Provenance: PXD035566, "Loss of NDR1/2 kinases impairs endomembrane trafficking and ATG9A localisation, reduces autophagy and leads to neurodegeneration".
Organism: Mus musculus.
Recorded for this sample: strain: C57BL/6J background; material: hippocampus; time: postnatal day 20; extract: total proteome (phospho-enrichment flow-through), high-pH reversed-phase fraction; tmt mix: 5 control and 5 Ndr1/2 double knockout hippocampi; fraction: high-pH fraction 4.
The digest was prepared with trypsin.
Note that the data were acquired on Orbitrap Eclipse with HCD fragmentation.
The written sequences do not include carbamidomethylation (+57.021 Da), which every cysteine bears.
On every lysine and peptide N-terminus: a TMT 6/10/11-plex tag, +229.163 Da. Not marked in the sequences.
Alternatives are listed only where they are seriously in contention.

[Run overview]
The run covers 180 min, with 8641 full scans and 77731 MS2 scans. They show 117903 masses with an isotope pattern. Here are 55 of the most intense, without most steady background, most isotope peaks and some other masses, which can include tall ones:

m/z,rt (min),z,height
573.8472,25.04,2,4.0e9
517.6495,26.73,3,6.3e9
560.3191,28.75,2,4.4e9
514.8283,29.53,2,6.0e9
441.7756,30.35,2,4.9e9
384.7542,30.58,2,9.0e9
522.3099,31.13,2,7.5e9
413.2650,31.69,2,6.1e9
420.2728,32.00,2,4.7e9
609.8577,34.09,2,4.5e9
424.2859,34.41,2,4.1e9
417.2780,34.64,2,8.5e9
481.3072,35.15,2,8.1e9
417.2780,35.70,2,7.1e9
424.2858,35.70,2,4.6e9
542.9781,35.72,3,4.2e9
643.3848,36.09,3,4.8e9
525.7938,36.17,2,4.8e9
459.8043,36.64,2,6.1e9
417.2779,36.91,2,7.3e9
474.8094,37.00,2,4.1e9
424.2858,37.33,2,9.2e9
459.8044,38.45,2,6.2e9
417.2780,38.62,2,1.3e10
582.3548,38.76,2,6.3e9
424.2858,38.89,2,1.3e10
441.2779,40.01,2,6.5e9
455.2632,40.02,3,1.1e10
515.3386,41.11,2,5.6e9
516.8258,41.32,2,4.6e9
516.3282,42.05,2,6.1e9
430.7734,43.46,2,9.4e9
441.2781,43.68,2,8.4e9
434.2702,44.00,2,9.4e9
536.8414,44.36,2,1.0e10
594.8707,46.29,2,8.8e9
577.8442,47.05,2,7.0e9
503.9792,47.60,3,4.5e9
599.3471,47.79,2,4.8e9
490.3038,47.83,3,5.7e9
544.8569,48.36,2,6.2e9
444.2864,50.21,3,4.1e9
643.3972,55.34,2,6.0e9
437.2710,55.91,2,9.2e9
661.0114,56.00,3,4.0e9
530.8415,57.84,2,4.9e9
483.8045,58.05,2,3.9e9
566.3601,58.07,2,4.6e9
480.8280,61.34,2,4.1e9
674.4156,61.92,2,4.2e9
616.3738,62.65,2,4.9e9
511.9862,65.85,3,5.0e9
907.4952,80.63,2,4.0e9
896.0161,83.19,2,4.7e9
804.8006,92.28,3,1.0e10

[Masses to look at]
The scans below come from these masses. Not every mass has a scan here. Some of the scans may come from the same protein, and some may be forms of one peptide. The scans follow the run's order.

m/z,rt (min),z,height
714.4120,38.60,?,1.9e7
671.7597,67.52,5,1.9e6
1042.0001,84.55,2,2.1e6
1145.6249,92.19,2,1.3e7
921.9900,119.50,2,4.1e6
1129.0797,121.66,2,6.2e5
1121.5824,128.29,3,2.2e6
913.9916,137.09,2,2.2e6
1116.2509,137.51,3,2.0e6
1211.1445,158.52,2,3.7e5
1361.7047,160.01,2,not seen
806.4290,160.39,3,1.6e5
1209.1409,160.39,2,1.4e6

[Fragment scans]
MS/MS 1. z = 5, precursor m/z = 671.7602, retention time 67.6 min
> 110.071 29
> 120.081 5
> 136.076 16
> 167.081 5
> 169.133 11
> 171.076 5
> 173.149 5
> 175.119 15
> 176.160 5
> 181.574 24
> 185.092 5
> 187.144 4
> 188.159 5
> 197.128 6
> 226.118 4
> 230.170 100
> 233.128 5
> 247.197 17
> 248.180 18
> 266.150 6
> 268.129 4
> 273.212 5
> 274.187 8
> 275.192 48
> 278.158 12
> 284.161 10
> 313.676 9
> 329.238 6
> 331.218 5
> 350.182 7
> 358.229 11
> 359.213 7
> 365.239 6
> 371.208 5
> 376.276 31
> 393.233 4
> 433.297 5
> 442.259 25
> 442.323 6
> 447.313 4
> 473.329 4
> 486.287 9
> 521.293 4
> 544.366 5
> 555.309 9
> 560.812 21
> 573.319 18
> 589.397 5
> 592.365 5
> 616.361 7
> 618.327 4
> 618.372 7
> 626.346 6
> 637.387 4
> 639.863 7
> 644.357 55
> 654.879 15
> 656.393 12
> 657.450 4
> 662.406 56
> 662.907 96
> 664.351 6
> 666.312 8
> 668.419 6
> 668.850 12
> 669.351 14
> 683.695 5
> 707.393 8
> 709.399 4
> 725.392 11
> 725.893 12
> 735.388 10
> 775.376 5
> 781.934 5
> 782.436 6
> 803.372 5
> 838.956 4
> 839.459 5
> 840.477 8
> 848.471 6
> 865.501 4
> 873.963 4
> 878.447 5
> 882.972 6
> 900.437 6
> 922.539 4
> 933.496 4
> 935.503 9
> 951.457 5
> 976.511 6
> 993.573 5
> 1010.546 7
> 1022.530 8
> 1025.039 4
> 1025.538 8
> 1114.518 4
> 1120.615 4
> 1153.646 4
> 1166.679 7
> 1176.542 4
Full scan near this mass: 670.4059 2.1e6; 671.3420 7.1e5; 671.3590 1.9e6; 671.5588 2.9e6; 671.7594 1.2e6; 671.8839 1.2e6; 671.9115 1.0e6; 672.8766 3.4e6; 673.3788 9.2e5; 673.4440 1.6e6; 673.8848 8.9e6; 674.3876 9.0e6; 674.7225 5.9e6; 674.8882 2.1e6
Labelled peaks:
230.17 whole tag
644.36 b(4)
376.28 y(1)
110.07 Imm-H
560.81 y(7)^2+
573.32 b(3)
136.08 Imm-Y
669.35 y(9)^2+ 13C
668.85 y(9)^2+
725.89 y(10)^2+ 13C
725.39 y(10)^2+
358.23 b(1)
284.16 int PVS
486.29 b(2)
555.31 b(3)-H2O
1025.54 y(16)^2+ 13C
840.48 b(6)
1010.55 b(8)-H2O
616.36 a(4)
266.15 int PVS-H2O
782.44 y(11)^2+ 13C
626.35 b(4)-H2O
976.51 y(15)^2+
839.46 y(12)^2+ 13C
683.70 y(16)^3+
589.40 y(3)
781.93 y(11)^2+
1120.62 y(7)
1025.04 y(16)^2+
618.33 y(8)^2+
838.96 y(12)^2+
873.96 y(13)-NH3^2+
Peptide matches:
- QQSAPVSTLYPSTSNLLTN(+0.98)HQHEGRK as its M+2 isotope, 85%

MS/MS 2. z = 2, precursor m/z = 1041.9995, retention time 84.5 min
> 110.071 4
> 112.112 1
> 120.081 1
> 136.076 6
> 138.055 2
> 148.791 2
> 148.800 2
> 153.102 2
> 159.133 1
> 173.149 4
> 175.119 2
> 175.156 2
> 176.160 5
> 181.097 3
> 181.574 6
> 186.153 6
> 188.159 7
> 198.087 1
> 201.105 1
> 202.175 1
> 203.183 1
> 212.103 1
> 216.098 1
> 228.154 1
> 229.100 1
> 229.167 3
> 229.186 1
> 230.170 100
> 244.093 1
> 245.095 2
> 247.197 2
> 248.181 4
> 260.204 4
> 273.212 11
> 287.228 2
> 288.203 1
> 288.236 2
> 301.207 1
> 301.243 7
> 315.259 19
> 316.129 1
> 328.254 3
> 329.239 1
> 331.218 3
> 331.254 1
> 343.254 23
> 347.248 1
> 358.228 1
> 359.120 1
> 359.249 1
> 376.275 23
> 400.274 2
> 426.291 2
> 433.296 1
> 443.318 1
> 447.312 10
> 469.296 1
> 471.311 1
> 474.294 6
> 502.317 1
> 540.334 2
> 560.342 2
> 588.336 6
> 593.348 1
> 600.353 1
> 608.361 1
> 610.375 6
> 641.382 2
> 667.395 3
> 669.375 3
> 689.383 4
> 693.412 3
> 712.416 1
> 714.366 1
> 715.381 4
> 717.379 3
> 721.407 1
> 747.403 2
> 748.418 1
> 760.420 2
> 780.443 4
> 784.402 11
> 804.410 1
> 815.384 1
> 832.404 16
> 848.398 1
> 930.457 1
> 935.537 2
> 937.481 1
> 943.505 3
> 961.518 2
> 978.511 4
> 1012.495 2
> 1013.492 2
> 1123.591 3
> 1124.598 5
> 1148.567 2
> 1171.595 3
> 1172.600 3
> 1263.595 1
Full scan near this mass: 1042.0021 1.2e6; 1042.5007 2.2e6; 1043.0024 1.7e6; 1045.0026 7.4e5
Labelled peaks:
230.17 whole tag
376.28 y(1)
343.25 b(1)
315.26 a(1)
832.40 b(5)
447.31 y(2)
474.29 b(2)
610.38 y(3)
136.08 Imm-Y
588.34 b(3)
780.44 y(5)-CH4SO
689.38 a(4)
717.38 b(4)
693.41 y(4)-CH4SO
943.51 y(6)-CH4SO
560.34 a(3)
1012.50 b(7)-CH4SO
593.35 y(3)-NH3
359.25 y(1)-NH3
359.12 int NED
815.38 b(5)-NH3
804.41 a(5)
Peptide matches:
- LMNEDPM(+15.99)YSM(+15.99)YAK, 99%

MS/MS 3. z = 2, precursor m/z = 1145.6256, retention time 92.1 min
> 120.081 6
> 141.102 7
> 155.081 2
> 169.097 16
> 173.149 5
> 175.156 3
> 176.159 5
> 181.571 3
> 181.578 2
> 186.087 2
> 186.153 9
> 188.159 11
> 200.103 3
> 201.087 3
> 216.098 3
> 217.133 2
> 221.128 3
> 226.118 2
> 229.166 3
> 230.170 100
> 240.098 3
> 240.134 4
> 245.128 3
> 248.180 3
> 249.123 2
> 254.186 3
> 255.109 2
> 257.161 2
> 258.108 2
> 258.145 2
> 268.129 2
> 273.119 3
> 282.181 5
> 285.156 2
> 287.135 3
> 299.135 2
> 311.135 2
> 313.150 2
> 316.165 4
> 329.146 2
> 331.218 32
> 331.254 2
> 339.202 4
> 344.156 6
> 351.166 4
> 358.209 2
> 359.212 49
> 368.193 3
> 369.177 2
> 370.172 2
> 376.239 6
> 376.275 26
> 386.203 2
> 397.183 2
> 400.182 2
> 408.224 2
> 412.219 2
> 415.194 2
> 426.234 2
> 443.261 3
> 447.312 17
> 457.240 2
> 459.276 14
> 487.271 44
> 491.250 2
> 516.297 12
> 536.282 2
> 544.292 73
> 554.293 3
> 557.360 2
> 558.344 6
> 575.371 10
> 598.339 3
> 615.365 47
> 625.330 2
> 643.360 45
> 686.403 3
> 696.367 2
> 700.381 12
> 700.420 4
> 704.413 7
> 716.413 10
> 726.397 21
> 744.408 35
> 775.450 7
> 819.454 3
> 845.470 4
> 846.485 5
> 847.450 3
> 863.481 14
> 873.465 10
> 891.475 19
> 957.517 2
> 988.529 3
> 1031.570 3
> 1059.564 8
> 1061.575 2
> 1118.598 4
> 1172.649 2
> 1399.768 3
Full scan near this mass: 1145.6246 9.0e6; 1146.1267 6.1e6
Labelled peaks:
230.17 whole tag
544.29 b(3)
359.21 b(1)
615.37 a(4)
643.36 b(4)
487.27 b(2)
744.41 b(5)
331.22 a(1)
376.28 y(1)
726.40 b(5)-H2O
891.48 b(6)
447.31 y(2)
169.10 int PA
459.28 a(2)
863.48 a(6)
516.30 a(3)
575.37 y(3)
716.41 a(5)
873.47 b(6)-H2O
1059.56 b(8)
704.41 y(4)
141.10 int PA-CO
775.45 y(5)
120.08 Imm-F
558.34 y(3)-NH3
344.16 int GSQA
282.18 int PAI
846.49 y(6)
240.13 int GVT-H2O
339.20 int PAIG
1118.60 y(9)
316.17 int FPA
216.10 int SQ
1031.57 a(8)
221.13 int TF-CO
273.12 int GSQ
988.53 b(7)
245.13 int FP
287.14 int SQA
554.29 int PAIGSQ
1399.77 y(12)
686.40 y(4)-H2O
240.10 int EQ-H2O
200.10 int QA
201.09 int AE
255.11 int GSQ-H2O
258.15 int GVT
285.16 int QGV
186.09 int QG
249.12 int TF
557.36 y(3)-H2O
426.23 int PAIGS
329.15 int AEQ
400.18 int QAAE
217.13 int FP-CO
1172.65 b(9)
1061.58 y(8)
386.20 int QGVT
258.11 int EQ
957.52 y(7)-NH3
311.14 int AEQ-H2O
Peptide matches:
- EQGVTFPAIGSQAAEQAK, 99%

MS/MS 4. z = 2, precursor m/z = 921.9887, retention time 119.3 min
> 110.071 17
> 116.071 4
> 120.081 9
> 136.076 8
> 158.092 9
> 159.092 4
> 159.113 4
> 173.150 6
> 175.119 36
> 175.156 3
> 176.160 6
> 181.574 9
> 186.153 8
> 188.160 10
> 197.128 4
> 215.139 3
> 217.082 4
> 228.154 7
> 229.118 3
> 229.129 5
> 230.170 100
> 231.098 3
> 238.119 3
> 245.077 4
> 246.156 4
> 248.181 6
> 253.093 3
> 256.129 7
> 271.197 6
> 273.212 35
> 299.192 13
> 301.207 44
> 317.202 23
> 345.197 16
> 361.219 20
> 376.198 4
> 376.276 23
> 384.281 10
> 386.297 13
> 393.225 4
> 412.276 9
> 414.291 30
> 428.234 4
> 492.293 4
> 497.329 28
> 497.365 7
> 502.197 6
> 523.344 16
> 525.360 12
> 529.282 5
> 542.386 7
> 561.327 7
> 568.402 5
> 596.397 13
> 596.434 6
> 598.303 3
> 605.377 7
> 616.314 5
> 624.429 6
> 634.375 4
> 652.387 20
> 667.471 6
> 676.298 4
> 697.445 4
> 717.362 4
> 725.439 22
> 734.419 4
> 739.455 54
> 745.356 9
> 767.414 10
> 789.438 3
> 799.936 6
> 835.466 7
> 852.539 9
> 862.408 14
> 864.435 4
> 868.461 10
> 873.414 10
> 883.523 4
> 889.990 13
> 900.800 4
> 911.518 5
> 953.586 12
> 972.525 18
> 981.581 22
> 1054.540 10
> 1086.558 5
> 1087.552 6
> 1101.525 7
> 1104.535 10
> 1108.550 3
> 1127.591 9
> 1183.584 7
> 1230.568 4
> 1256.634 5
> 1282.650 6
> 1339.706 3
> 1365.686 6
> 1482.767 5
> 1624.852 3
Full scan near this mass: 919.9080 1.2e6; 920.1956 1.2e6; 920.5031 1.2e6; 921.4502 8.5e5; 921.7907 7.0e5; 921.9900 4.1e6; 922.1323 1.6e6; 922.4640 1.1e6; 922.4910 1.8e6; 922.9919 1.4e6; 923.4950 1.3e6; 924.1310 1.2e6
Labelled peaks:
230.17 whole tag
301.21 b(1)
273.21 a(1)
414.29 b(2)
497.33 b(3)-CH4SO
376.28 y(1)
725.44 b(5)-CH4SO
652.39 y(3)
523.34 y(2)
386.30 a(2)
889.99 precursor-CH4SO^2+
596.40 b(4)-CH4SO
1054.54 y(6)
868.46 y(5)
767.41 y(4)
1127.59 b(8)-CH4SO
120.08 Imm-F
1183.58 y(7)
561.33 b(3)
1365.69 y(9)-CH4SO
1282.65 y(8)
1256.63 b(9)-CH4SO
911.52 b(6)-CH4SO
634.38 y(3)-H2O
159.09 Imm-W
789.44 b(5)
Peptide matches:
- ALM(+15.99)VEWTDEFK, 99%

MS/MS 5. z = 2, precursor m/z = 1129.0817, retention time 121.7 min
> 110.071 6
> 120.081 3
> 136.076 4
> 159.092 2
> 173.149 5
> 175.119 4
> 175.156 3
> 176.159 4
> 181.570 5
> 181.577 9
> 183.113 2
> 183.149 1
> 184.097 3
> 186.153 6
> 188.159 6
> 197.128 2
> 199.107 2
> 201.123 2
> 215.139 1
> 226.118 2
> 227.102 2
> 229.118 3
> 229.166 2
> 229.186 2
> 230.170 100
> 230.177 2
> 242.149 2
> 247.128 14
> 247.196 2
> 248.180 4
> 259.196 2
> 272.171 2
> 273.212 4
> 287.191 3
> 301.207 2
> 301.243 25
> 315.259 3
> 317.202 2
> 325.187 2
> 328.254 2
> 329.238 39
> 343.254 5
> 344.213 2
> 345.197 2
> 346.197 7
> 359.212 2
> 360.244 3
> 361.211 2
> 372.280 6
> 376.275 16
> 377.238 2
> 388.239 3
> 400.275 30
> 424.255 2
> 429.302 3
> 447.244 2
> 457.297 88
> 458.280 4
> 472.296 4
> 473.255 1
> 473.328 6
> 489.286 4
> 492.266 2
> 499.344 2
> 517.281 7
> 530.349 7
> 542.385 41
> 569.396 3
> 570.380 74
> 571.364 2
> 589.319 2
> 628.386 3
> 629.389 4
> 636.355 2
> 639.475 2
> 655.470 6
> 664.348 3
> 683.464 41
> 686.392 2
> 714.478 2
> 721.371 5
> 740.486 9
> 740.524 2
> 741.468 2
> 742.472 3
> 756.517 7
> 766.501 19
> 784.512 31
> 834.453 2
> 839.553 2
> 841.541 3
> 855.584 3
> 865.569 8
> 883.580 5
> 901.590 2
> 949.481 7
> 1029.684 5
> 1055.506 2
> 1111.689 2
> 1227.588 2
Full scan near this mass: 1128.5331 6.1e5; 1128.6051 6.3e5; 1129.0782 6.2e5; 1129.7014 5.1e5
Labelled peaks:
230.17 whole tag
376.28 y(1)
949.48 b(7)
530.35 y(3)
517.28 b(3)
473.33 y(2)
721.37 b(5)
136.08 Imm-Y
489.29 a(3)
287.19 b(1)
664.35 b(4)
120.08 Imm-F
388.24 b(2)
360.24 a(2)
159.09 Imm-W
636.36 a(4)
259.20 a(1)
834.45 b(6)
Peptide matches:
- GTEFGIDYNSWEVGPK, 90%

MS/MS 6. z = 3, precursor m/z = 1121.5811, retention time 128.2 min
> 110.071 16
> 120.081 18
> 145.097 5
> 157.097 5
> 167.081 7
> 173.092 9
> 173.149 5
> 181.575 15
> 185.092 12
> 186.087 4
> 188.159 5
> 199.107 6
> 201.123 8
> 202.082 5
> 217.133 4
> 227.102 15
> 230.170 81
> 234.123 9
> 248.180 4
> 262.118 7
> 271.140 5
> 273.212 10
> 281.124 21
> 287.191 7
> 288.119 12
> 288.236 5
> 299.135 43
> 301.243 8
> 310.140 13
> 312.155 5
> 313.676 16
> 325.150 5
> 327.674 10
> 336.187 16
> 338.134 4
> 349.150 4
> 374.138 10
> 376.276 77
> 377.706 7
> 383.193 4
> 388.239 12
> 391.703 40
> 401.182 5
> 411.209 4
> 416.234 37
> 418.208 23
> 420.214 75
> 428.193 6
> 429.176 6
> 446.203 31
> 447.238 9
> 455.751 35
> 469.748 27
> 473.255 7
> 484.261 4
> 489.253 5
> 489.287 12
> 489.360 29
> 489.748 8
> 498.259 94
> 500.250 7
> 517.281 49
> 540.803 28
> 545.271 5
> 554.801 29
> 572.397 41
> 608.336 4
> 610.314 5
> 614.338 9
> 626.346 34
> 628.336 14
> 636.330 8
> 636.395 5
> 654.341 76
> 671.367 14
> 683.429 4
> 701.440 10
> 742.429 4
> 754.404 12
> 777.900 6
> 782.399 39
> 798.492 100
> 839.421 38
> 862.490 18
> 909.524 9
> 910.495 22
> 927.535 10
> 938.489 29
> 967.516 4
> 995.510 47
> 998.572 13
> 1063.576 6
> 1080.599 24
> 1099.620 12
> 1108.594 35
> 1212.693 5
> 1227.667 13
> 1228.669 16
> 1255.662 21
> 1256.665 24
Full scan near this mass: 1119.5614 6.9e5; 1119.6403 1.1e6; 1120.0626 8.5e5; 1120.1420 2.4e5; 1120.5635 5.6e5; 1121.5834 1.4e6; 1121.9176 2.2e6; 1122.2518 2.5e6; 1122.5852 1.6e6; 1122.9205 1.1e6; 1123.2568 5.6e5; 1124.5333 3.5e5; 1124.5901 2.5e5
Labelled peaks:
798.49 y(5)-CH4SO
498.26 b(8)^2+
230.17 whole tag
376.28 y(1)
654.34 b(4)
420.21 b(6)^2+
517.28 b(3)
995.51 b(8)
299.14 int PSN
572.40 y(3)-CH4SO
391.70 b(5)^2+
782.40 b(5)
839.42 b(6)
416.23 b(2)
1108.59 b(9)
626.35 a(4)
446.20 int FPSN
554.80 b(9)^2+
489.36 y(2)
938.49 b(7)
469.75 b(7)^2+
1256.67 b(10) 13C
1080.60 a(9)
910.50 a(7)
1255.66 b(10)
281.12 int PSN-H2O
862.49 y(5)
120.08 Imm-F
1228.67 a(10) 13C
110.07 Imm-H
227.10 int EP
628.34 b(10)^2+
1227.67 a(10)
998.57 y(7)-CH4SO
388.24 a(2)
754.40 a(5)
185.09 int PS
1099.62 y(8)-CH4SO
288.12 int TAD
489.29 a(3)
374.14 int PEM(+15.99)
927.54 y(6)-CH4SO
327.67 b(4)^2+
701.44 y(4)-CH4SO
234.12 int NF-CO
173.09 int TA
201.12 int VT
636.33 b(4)-H2O
489.75 b(8)-NH3^2+
167.08 int PS-H2O
262.12 int NF
287.19 b(1)
199.11 int EP-CO
157.10 int GV
489.25 b(8)-H2O^2+
636.40 y(3)
545.27 int PSNFV
202.08 int SN
145.10 int TA-CO
383.19 b(5)-NH3^2+
349.15 int SNF
411.21 b(6)-H2O^2+
967.52 a(8)
186.09 int QG
Peptide matches:
- GETHQGVGLFPSNFVTADLTAEPEM(+15.99)IK, 99%

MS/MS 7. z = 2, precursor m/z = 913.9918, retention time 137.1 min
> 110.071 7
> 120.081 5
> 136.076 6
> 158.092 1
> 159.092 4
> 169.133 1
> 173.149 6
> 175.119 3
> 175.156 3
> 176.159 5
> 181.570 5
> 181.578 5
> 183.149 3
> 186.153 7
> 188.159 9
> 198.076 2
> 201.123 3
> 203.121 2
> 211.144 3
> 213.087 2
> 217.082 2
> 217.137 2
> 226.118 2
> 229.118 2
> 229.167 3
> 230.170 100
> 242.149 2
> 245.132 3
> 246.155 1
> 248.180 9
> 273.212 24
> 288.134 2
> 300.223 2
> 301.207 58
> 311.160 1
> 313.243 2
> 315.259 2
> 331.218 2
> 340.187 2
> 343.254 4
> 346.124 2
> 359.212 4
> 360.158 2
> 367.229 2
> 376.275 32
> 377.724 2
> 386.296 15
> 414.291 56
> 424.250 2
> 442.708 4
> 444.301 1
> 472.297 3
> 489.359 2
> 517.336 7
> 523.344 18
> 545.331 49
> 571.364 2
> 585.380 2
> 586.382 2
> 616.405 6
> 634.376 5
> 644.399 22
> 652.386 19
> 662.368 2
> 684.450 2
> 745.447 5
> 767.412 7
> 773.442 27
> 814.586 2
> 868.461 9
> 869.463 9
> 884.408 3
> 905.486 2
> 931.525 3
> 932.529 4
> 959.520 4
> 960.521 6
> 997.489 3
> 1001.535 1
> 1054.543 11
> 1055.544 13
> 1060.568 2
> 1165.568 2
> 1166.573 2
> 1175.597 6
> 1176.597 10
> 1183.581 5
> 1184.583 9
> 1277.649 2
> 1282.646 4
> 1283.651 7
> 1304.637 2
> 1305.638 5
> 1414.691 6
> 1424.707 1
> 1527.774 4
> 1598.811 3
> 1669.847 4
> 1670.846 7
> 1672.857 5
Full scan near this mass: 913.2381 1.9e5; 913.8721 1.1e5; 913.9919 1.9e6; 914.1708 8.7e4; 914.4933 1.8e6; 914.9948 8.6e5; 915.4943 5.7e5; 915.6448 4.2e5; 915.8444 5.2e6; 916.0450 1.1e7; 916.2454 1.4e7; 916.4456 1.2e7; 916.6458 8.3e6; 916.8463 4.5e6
Relative to scan 4, this peptide measures about 15.99 Da lighter. The peaks in common include that scan's y(1), y(2), y(3), y(4), y(5), y(6), y(7) and y(8). Shifted by that mass: that scan's b(3) to 545.33, b(5) to 773.44.
Labelled peaks:
230.17 whole tag
301.21 b(1)
414.29 b(2)
545.33 b(3)
376.28 y(1)
773.44 b(5)
273.21 a(1)
644.40 b(4)
652.39 y(3)
523.34 y(2)
386.30 a(2)
1055.54 y(6) 13C
1054.54 y(6)
869.46 y(5) 13C
868.46 y(5)
517.34 a(3)
767.41 y(4)
616.41 a(4)
1175.60 b(8)
120.08 Imm-F
634.38 y(3)-H2O
745.45 a(5)
1183.58 y(7)
959.52 b(6)
159.09 Imm-W
1282.65 y(8)
245.13 int LM
931.53 a(6)
201.12 int VE-CO
1060.57 b(7)
217.08 int TD
1166.57 y(7)-H2O 13C
229.12 int VE
1165.57 y(7)-H2O
1304.64 b(9)
905.49 precursor-NH3^2+
288.13 int WT
217.14 int LM-CO
346.12 int TDE
360.16 int MVE
Peptide matches:
- ALMVEWTDEFK, 99%

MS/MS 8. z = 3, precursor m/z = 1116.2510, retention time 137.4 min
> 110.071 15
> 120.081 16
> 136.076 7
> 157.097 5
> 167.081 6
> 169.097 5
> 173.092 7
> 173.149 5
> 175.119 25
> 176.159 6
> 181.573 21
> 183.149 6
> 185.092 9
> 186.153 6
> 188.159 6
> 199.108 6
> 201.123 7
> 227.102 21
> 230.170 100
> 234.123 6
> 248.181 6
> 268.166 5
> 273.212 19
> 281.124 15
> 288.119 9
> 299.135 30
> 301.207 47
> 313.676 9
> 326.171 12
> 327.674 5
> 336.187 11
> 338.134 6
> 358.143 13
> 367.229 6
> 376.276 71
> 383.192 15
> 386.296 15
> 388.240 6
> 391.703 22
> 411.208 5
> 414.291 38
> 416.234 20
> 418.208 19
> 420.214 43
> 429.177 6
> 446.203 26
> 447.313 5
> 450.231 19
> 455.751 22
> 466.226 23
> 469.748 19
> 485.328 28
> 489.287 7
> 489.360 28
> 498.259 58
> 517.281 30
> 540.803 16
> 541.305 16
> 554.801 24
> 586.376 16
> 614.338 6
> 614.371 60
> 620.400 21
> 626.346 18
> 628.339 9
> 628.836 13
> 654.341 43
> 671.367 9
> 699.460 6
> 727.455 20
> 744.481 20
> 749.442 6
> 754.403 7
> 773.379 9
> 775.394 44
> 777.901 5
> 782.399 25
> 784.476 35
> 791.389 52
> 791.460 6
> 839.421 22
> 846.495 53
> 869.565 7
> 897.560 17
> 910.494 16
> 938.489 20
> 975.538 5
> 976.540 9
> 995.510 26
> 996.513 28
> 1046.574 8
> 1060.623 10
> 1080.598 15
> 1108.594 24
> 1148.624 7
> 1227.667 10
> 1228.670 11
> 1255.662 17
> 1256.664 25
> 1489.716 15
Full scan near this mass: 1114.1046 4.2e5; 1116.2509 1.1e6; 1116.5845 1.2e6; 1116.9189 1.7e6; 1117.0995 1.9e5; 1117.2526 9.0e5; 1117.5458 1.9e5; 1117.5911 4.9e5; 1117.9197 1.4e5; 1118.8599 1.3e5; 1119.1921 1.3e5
Against scan 6, this peptide measures about 15.99 Da lighter. The peaks in common include scan 6's b(8), b(8)^2+, b(9), b(9)^2+, b(10), b(10)^2+, y(1) and y(2). Moved by the same mass: that scan's y(3) to 620.40, y(5) to 846.50.
Labelled peaks:
230.17 whole tag
376.28 y(1)
498.26 b(8)^2+
846.50 y(5)
420.21 b(6)^2+
654.34 b(4)
299.14 int PSN
517.28 b(3)
489.36 y(2)
996.51 b(8) 13C
446.20 int FPSN
995.51 b(8)
782.40 b(5)
1256.66 b(10) 13C
554.80 b(9)^2+
1108.59 b(9)
839.42 b(6)
391.70 b(5)^2+
620.40 y(3)
938.49 b(7)
416.23 b(2)
469.75 b(7)^2+
626.35 a(4)
1255.66 b(10)
910.49 a(7)
120.08 Imm-F
383.19 b(5)-NH3^2+
1080.60 a(9)
110.07 Imm-H
281.12 int PSN-H2O
628.84 b(10)^2+ 13C
358.14 int PEM
1228.67 a(10) 13C
1227.67 a(10)
288.12 int TAD
628.34 b(10)^2+
1046.57 y(7)
489.29 a(3)
754.40 a(5)
388.24 a(2)
749.44 y(4)
411.21 b(6)-H2O^2+
975.54 y(6)
327.67 b(4)^2+
Peptide matches:
- GETHQGVGLFPSNFVTADLTAEPEMIK, 99%

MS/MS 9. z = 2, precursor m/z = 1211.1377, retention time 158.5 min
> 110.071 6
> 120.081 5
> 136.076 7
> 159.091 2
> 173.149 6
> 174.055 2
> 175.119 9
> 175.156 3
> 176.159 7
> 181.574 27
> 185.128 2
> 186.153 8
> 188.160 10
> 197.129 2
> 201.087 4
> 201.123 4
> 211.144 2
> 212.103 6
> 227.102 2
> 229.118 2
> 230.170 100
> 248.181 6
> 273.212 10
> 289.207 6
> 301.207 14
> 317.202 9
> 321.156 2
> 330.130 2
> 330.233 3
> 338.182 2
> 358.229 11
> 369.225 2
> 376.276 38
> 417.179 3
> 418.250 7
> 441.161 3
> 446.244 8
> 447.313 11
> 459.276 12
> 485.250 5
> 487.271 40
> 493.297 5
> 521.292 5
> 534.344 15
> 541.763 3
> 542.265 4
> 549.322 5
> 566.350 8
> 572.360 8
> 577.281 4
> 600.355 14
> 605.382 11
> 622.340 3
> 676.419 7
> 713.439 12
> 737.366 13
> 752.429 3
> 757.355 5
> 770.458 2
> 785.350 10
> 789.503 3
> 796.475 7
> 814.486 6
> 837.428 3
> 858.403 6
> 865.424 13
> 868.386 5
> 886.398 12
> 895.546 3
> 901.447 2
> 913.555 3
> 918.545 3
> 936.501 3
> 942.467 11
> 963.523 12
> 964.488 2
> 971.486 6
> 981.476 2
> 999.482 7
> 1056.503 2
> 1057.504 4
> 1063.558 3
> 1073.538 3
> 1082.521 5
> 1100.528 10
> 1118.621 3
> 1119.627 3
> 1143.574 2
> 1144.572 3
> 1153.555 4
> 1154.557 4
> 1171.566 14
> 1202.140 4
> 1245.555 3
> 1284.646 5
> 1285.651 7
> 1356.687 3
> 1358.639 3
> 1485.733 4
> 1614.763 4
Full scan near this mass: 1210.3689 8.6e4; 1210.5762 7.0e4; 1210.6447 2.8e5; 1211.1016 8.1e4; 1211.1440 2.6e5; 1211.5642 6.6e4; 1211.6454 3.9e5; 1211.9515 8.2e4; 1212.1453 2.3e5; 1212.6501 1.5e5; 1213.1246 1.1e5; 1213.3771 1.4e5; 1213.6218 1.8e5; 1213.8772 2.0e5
Labelled peaks:
230.17 whole tag
487.27 b(3)
376.28 y(1)
600.36 b(4)
301.21 b(1)
713.44 b(5)
963.52 y(5)
459.28 a(3)
358.23 b(2)
273.21 a(1)
566.35 y(2)
572.36 a(4)
796.48 b(6)-H2O
814.49 b(6)
549.32 y(2)-NH3
1202.14 precursor-H2O^2+
330.23 a(2)
752.43 y(3)
895.55 b(7)-H2O
913.56 b(7)
159.09 Imm-W
Peptide matches:
- AGEIITVLDDSDPNWW(+3.99)K, 90%

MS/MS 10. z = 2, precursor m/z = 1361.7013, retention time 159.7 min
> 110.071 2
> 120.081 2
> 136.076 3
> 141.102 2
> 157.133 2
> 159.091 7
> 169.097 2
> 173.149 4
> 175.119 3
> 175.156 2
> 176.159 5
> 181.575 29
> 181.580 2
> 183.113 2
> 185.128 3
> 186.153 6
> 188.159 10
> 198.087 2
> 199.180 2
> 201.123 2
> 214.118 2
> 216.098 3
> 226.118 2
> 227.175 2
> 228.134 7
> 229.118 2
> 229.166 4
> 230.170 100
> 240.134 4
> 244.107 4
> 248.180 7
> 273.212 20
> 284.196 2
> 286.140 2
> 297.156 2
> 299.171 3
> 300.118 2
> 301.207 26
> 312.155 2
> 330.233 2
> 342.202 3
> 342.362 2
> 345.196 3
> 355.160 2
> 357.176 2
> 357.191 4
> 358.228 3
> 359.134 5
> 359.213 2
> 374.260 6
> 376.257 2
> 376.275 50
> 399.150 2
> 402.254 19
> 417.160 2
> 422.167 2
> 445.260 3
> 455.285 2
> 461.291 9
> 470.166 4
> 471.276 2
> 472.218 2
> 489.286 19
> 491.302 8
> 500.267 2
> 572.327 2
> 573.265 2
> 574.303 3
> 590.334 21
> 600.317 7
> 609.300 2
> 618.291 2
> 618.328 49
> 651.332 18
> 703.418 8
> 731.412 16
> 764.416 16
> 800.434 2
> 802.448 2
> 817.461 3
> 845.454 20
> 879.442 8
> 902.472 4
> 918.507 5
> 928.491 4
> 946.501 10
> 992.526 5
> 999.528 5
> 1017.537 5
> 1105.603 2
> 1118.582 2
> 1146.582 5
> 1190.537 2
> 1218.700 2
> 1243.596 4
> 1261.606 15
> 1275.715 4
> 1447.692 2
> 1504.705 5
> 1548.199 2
Labelled peaks:
230.17 whole tag
376.28 y(1)
618.33 b(4)
301.21 b(1)
590.33 a(4)
845.45 b(6)
273.21 a(1)
402.25 b(2)
489.29 b(3)
651.33 y(3)
731.41 b(5)
764.42 y(4)
1261.61 b(10)
946.50 b(7)
461.29 a(3)
491.30 y(2)
879.44 y(5)
703.42 a(5)
600.32 b(4)-H2O
159.09 Imm-W
228.13 int LN
374.26 a(2)
992.53 y(6)
359.13 int DWG
1146.58 b(9)
918.51 a(7)
1504.71 b(12)
1017.54 b(8)
999.53 b(8)-H2O
928.49 b(7)-H2O
1275.72 y(9)
357.19 int WGL
244.11 int WG
1243.60 b(10)-H2O
216.10 int NT
342.20 int ILD
817.46 a(6)
229.12 int LD
227.18 int LI
471.28 b(3)-H2O
1447.69 b(11)
284.20 int GLI
201.12 int LD-CO
1105.60 y(7)
1118.58 a(9)
1218.70 y(8)
198.09 int NT-H2O
472.22 int DWGL
357.18 int ELN
199.18 int LI-CO
417.16 int TAED
455.29 int LILD
Peptide matches:
- ATSELNTAEDWGLILDICDK, 99%

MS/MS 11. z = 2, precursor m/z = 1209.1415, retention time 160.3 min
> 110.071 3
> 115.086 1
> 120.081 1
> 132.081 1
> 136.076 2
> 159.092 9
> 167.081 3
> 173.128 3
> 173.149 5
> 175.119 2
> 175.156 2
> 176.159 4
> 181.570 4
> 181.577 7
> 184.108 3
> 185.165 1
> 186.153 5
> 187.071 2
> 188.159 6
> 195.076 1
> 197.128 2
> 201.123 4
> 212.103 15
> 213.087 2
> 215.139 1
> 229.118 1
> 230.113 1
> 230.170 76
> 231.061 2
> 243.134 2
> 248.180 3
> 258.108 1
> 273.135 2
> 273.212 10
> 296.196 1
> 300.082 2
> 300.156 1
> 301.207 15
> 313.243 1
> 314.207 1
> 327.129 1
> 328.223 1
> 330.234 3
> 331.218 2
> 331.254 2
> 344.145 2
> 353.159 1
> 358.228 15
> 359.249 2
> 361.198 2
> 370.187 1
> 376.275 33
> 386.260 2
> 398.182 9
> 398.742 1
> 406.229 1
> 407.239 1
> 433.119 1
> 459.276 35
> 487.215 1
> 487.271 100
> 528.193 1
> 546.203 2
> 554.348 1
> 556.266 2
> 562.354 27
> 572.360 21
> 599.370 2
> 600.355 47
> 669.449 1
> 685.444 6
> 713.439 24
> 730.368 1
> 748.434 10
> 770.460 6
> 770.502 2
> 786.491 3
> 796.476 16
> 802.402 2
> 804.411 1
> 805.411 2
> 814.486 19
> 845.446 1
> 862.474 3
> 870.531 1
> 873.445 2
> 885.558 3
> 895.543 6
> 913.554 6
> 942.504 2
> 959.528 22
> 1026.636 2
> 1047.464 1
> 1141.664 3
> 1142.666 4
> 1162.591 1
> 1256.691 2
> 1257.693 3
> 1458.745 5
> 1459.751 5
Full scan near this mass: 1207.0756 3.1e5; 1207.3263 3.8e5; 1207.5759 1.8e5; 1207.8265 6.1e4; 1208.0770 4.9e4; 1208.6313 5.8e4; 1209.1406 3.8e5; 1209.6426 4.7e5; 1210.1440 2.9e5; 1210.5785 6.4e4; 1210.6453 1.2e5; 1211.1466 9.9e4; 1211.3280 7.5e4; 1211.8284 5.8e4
Compared with scan 9, the neutral mass is about 3.99 Da lighter. Shared peaks include that scan's b(1), b(2), b(3), b(4), b(5), b(6), b(7) and y(1). Shifted by that mass: that scan's y(2) to 562.35, y(3) to 748.43, y(5) to 959.53.
Labelled peaks:
487.27 b(3)
230.17 whole tag
600.36 b(4)
459.28 a(3)
376.28 y(1)
562.35 y(2)
713.44 b(5)
959.53 y(5)
572.36 a(4)
814.49 b(6)
796.48 b(6)-H2O
212.10 int PN
301.21 b(1)
358.23 b(2)
273.21 a(1)
748.43 y(3)
398.18 int PNW
159.09 Imm-W
895.54 b(7)-H2O
685.44 a(5)
913.55 b(7)
1459.75 b(12) 13C
1458.75 b(12)
201.12 int TV
1142.67 b(9) 13C
1141.66 b(9)
885.56 a(7)
1257.69 b(10) 13C
862.47 y(4)
184.11 int PN-CO
786.49 a(6)
330.23 a(2)
173.13 int TV-CO
1026.64 b(8)
231.06 int DD
197.13 int IT-H2O
344.15 int LDD
942.50 y(5)-NH3
1256.69 b(10)
802.40 y(11)^2+
243.13 int EI
187.07 int GE
359.25 y(1)-NH3
213.09 int DP
215.14 int IT
300.16 int GEI
296.20 int ITV-H2O
327.13 int DPN
314.21 int ITV
229.12 int LD
845.45 y(4)-NH3
433.12 int DDSD
328.22 int IIT
Peptide matches:
- AGEIITVLDDSDPNWWK, 99%

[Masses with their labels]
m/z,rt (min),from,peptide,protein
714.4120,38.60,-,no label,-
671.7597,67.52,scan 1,QQSAPVSTLYPSTSNLLTN(+0.98)HQHEGRK as its M+2 isotope,Stam
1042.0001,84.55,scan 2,LMNEDPM(+15.99)YSM(+15.99)YAK,Stam
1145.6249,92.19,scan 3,EQGVTFPAIGSQAAEQAK,Stam
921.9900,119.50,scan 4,ALM(+15.99)VEWTDEFK,Stam
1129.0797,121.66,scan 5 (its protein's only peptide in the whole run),GTEFGIDYNSWEVGPK,Aar2 (rests on one peptide)
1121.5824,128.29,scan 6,GETHQGVGLFPSNFVTADLTAEPEM(+15.99)IK,Stam
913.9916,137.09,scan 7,ALMVEWTDEFK,Stam
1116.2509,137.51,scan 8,GETHQGVGLFPSNFVTADLTAEPEMIK,Stam
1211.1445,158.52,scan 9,AGEIITVLDDSDPNWW(+3.99)K,Stam
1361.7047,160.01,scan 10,ATSELNTAEDWGLILDICDK,Stam
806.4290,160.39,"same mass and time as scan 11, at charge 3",AGEIITVLDDSDPNWWK,Stam
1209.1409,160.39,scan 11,AGEIITVLDDSDPNWWK,Stam

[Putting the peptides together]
- Scans 1, 2, 3, 4, 6, 7, 8, 9, 10 and 11: 7 peptides of Signal transducing adapter molecule 1 (Stam, P70297). These scans cover residues 16-35, 110-120, 137-154, 189-214, 233-276 and 374-386 of its 548 residues.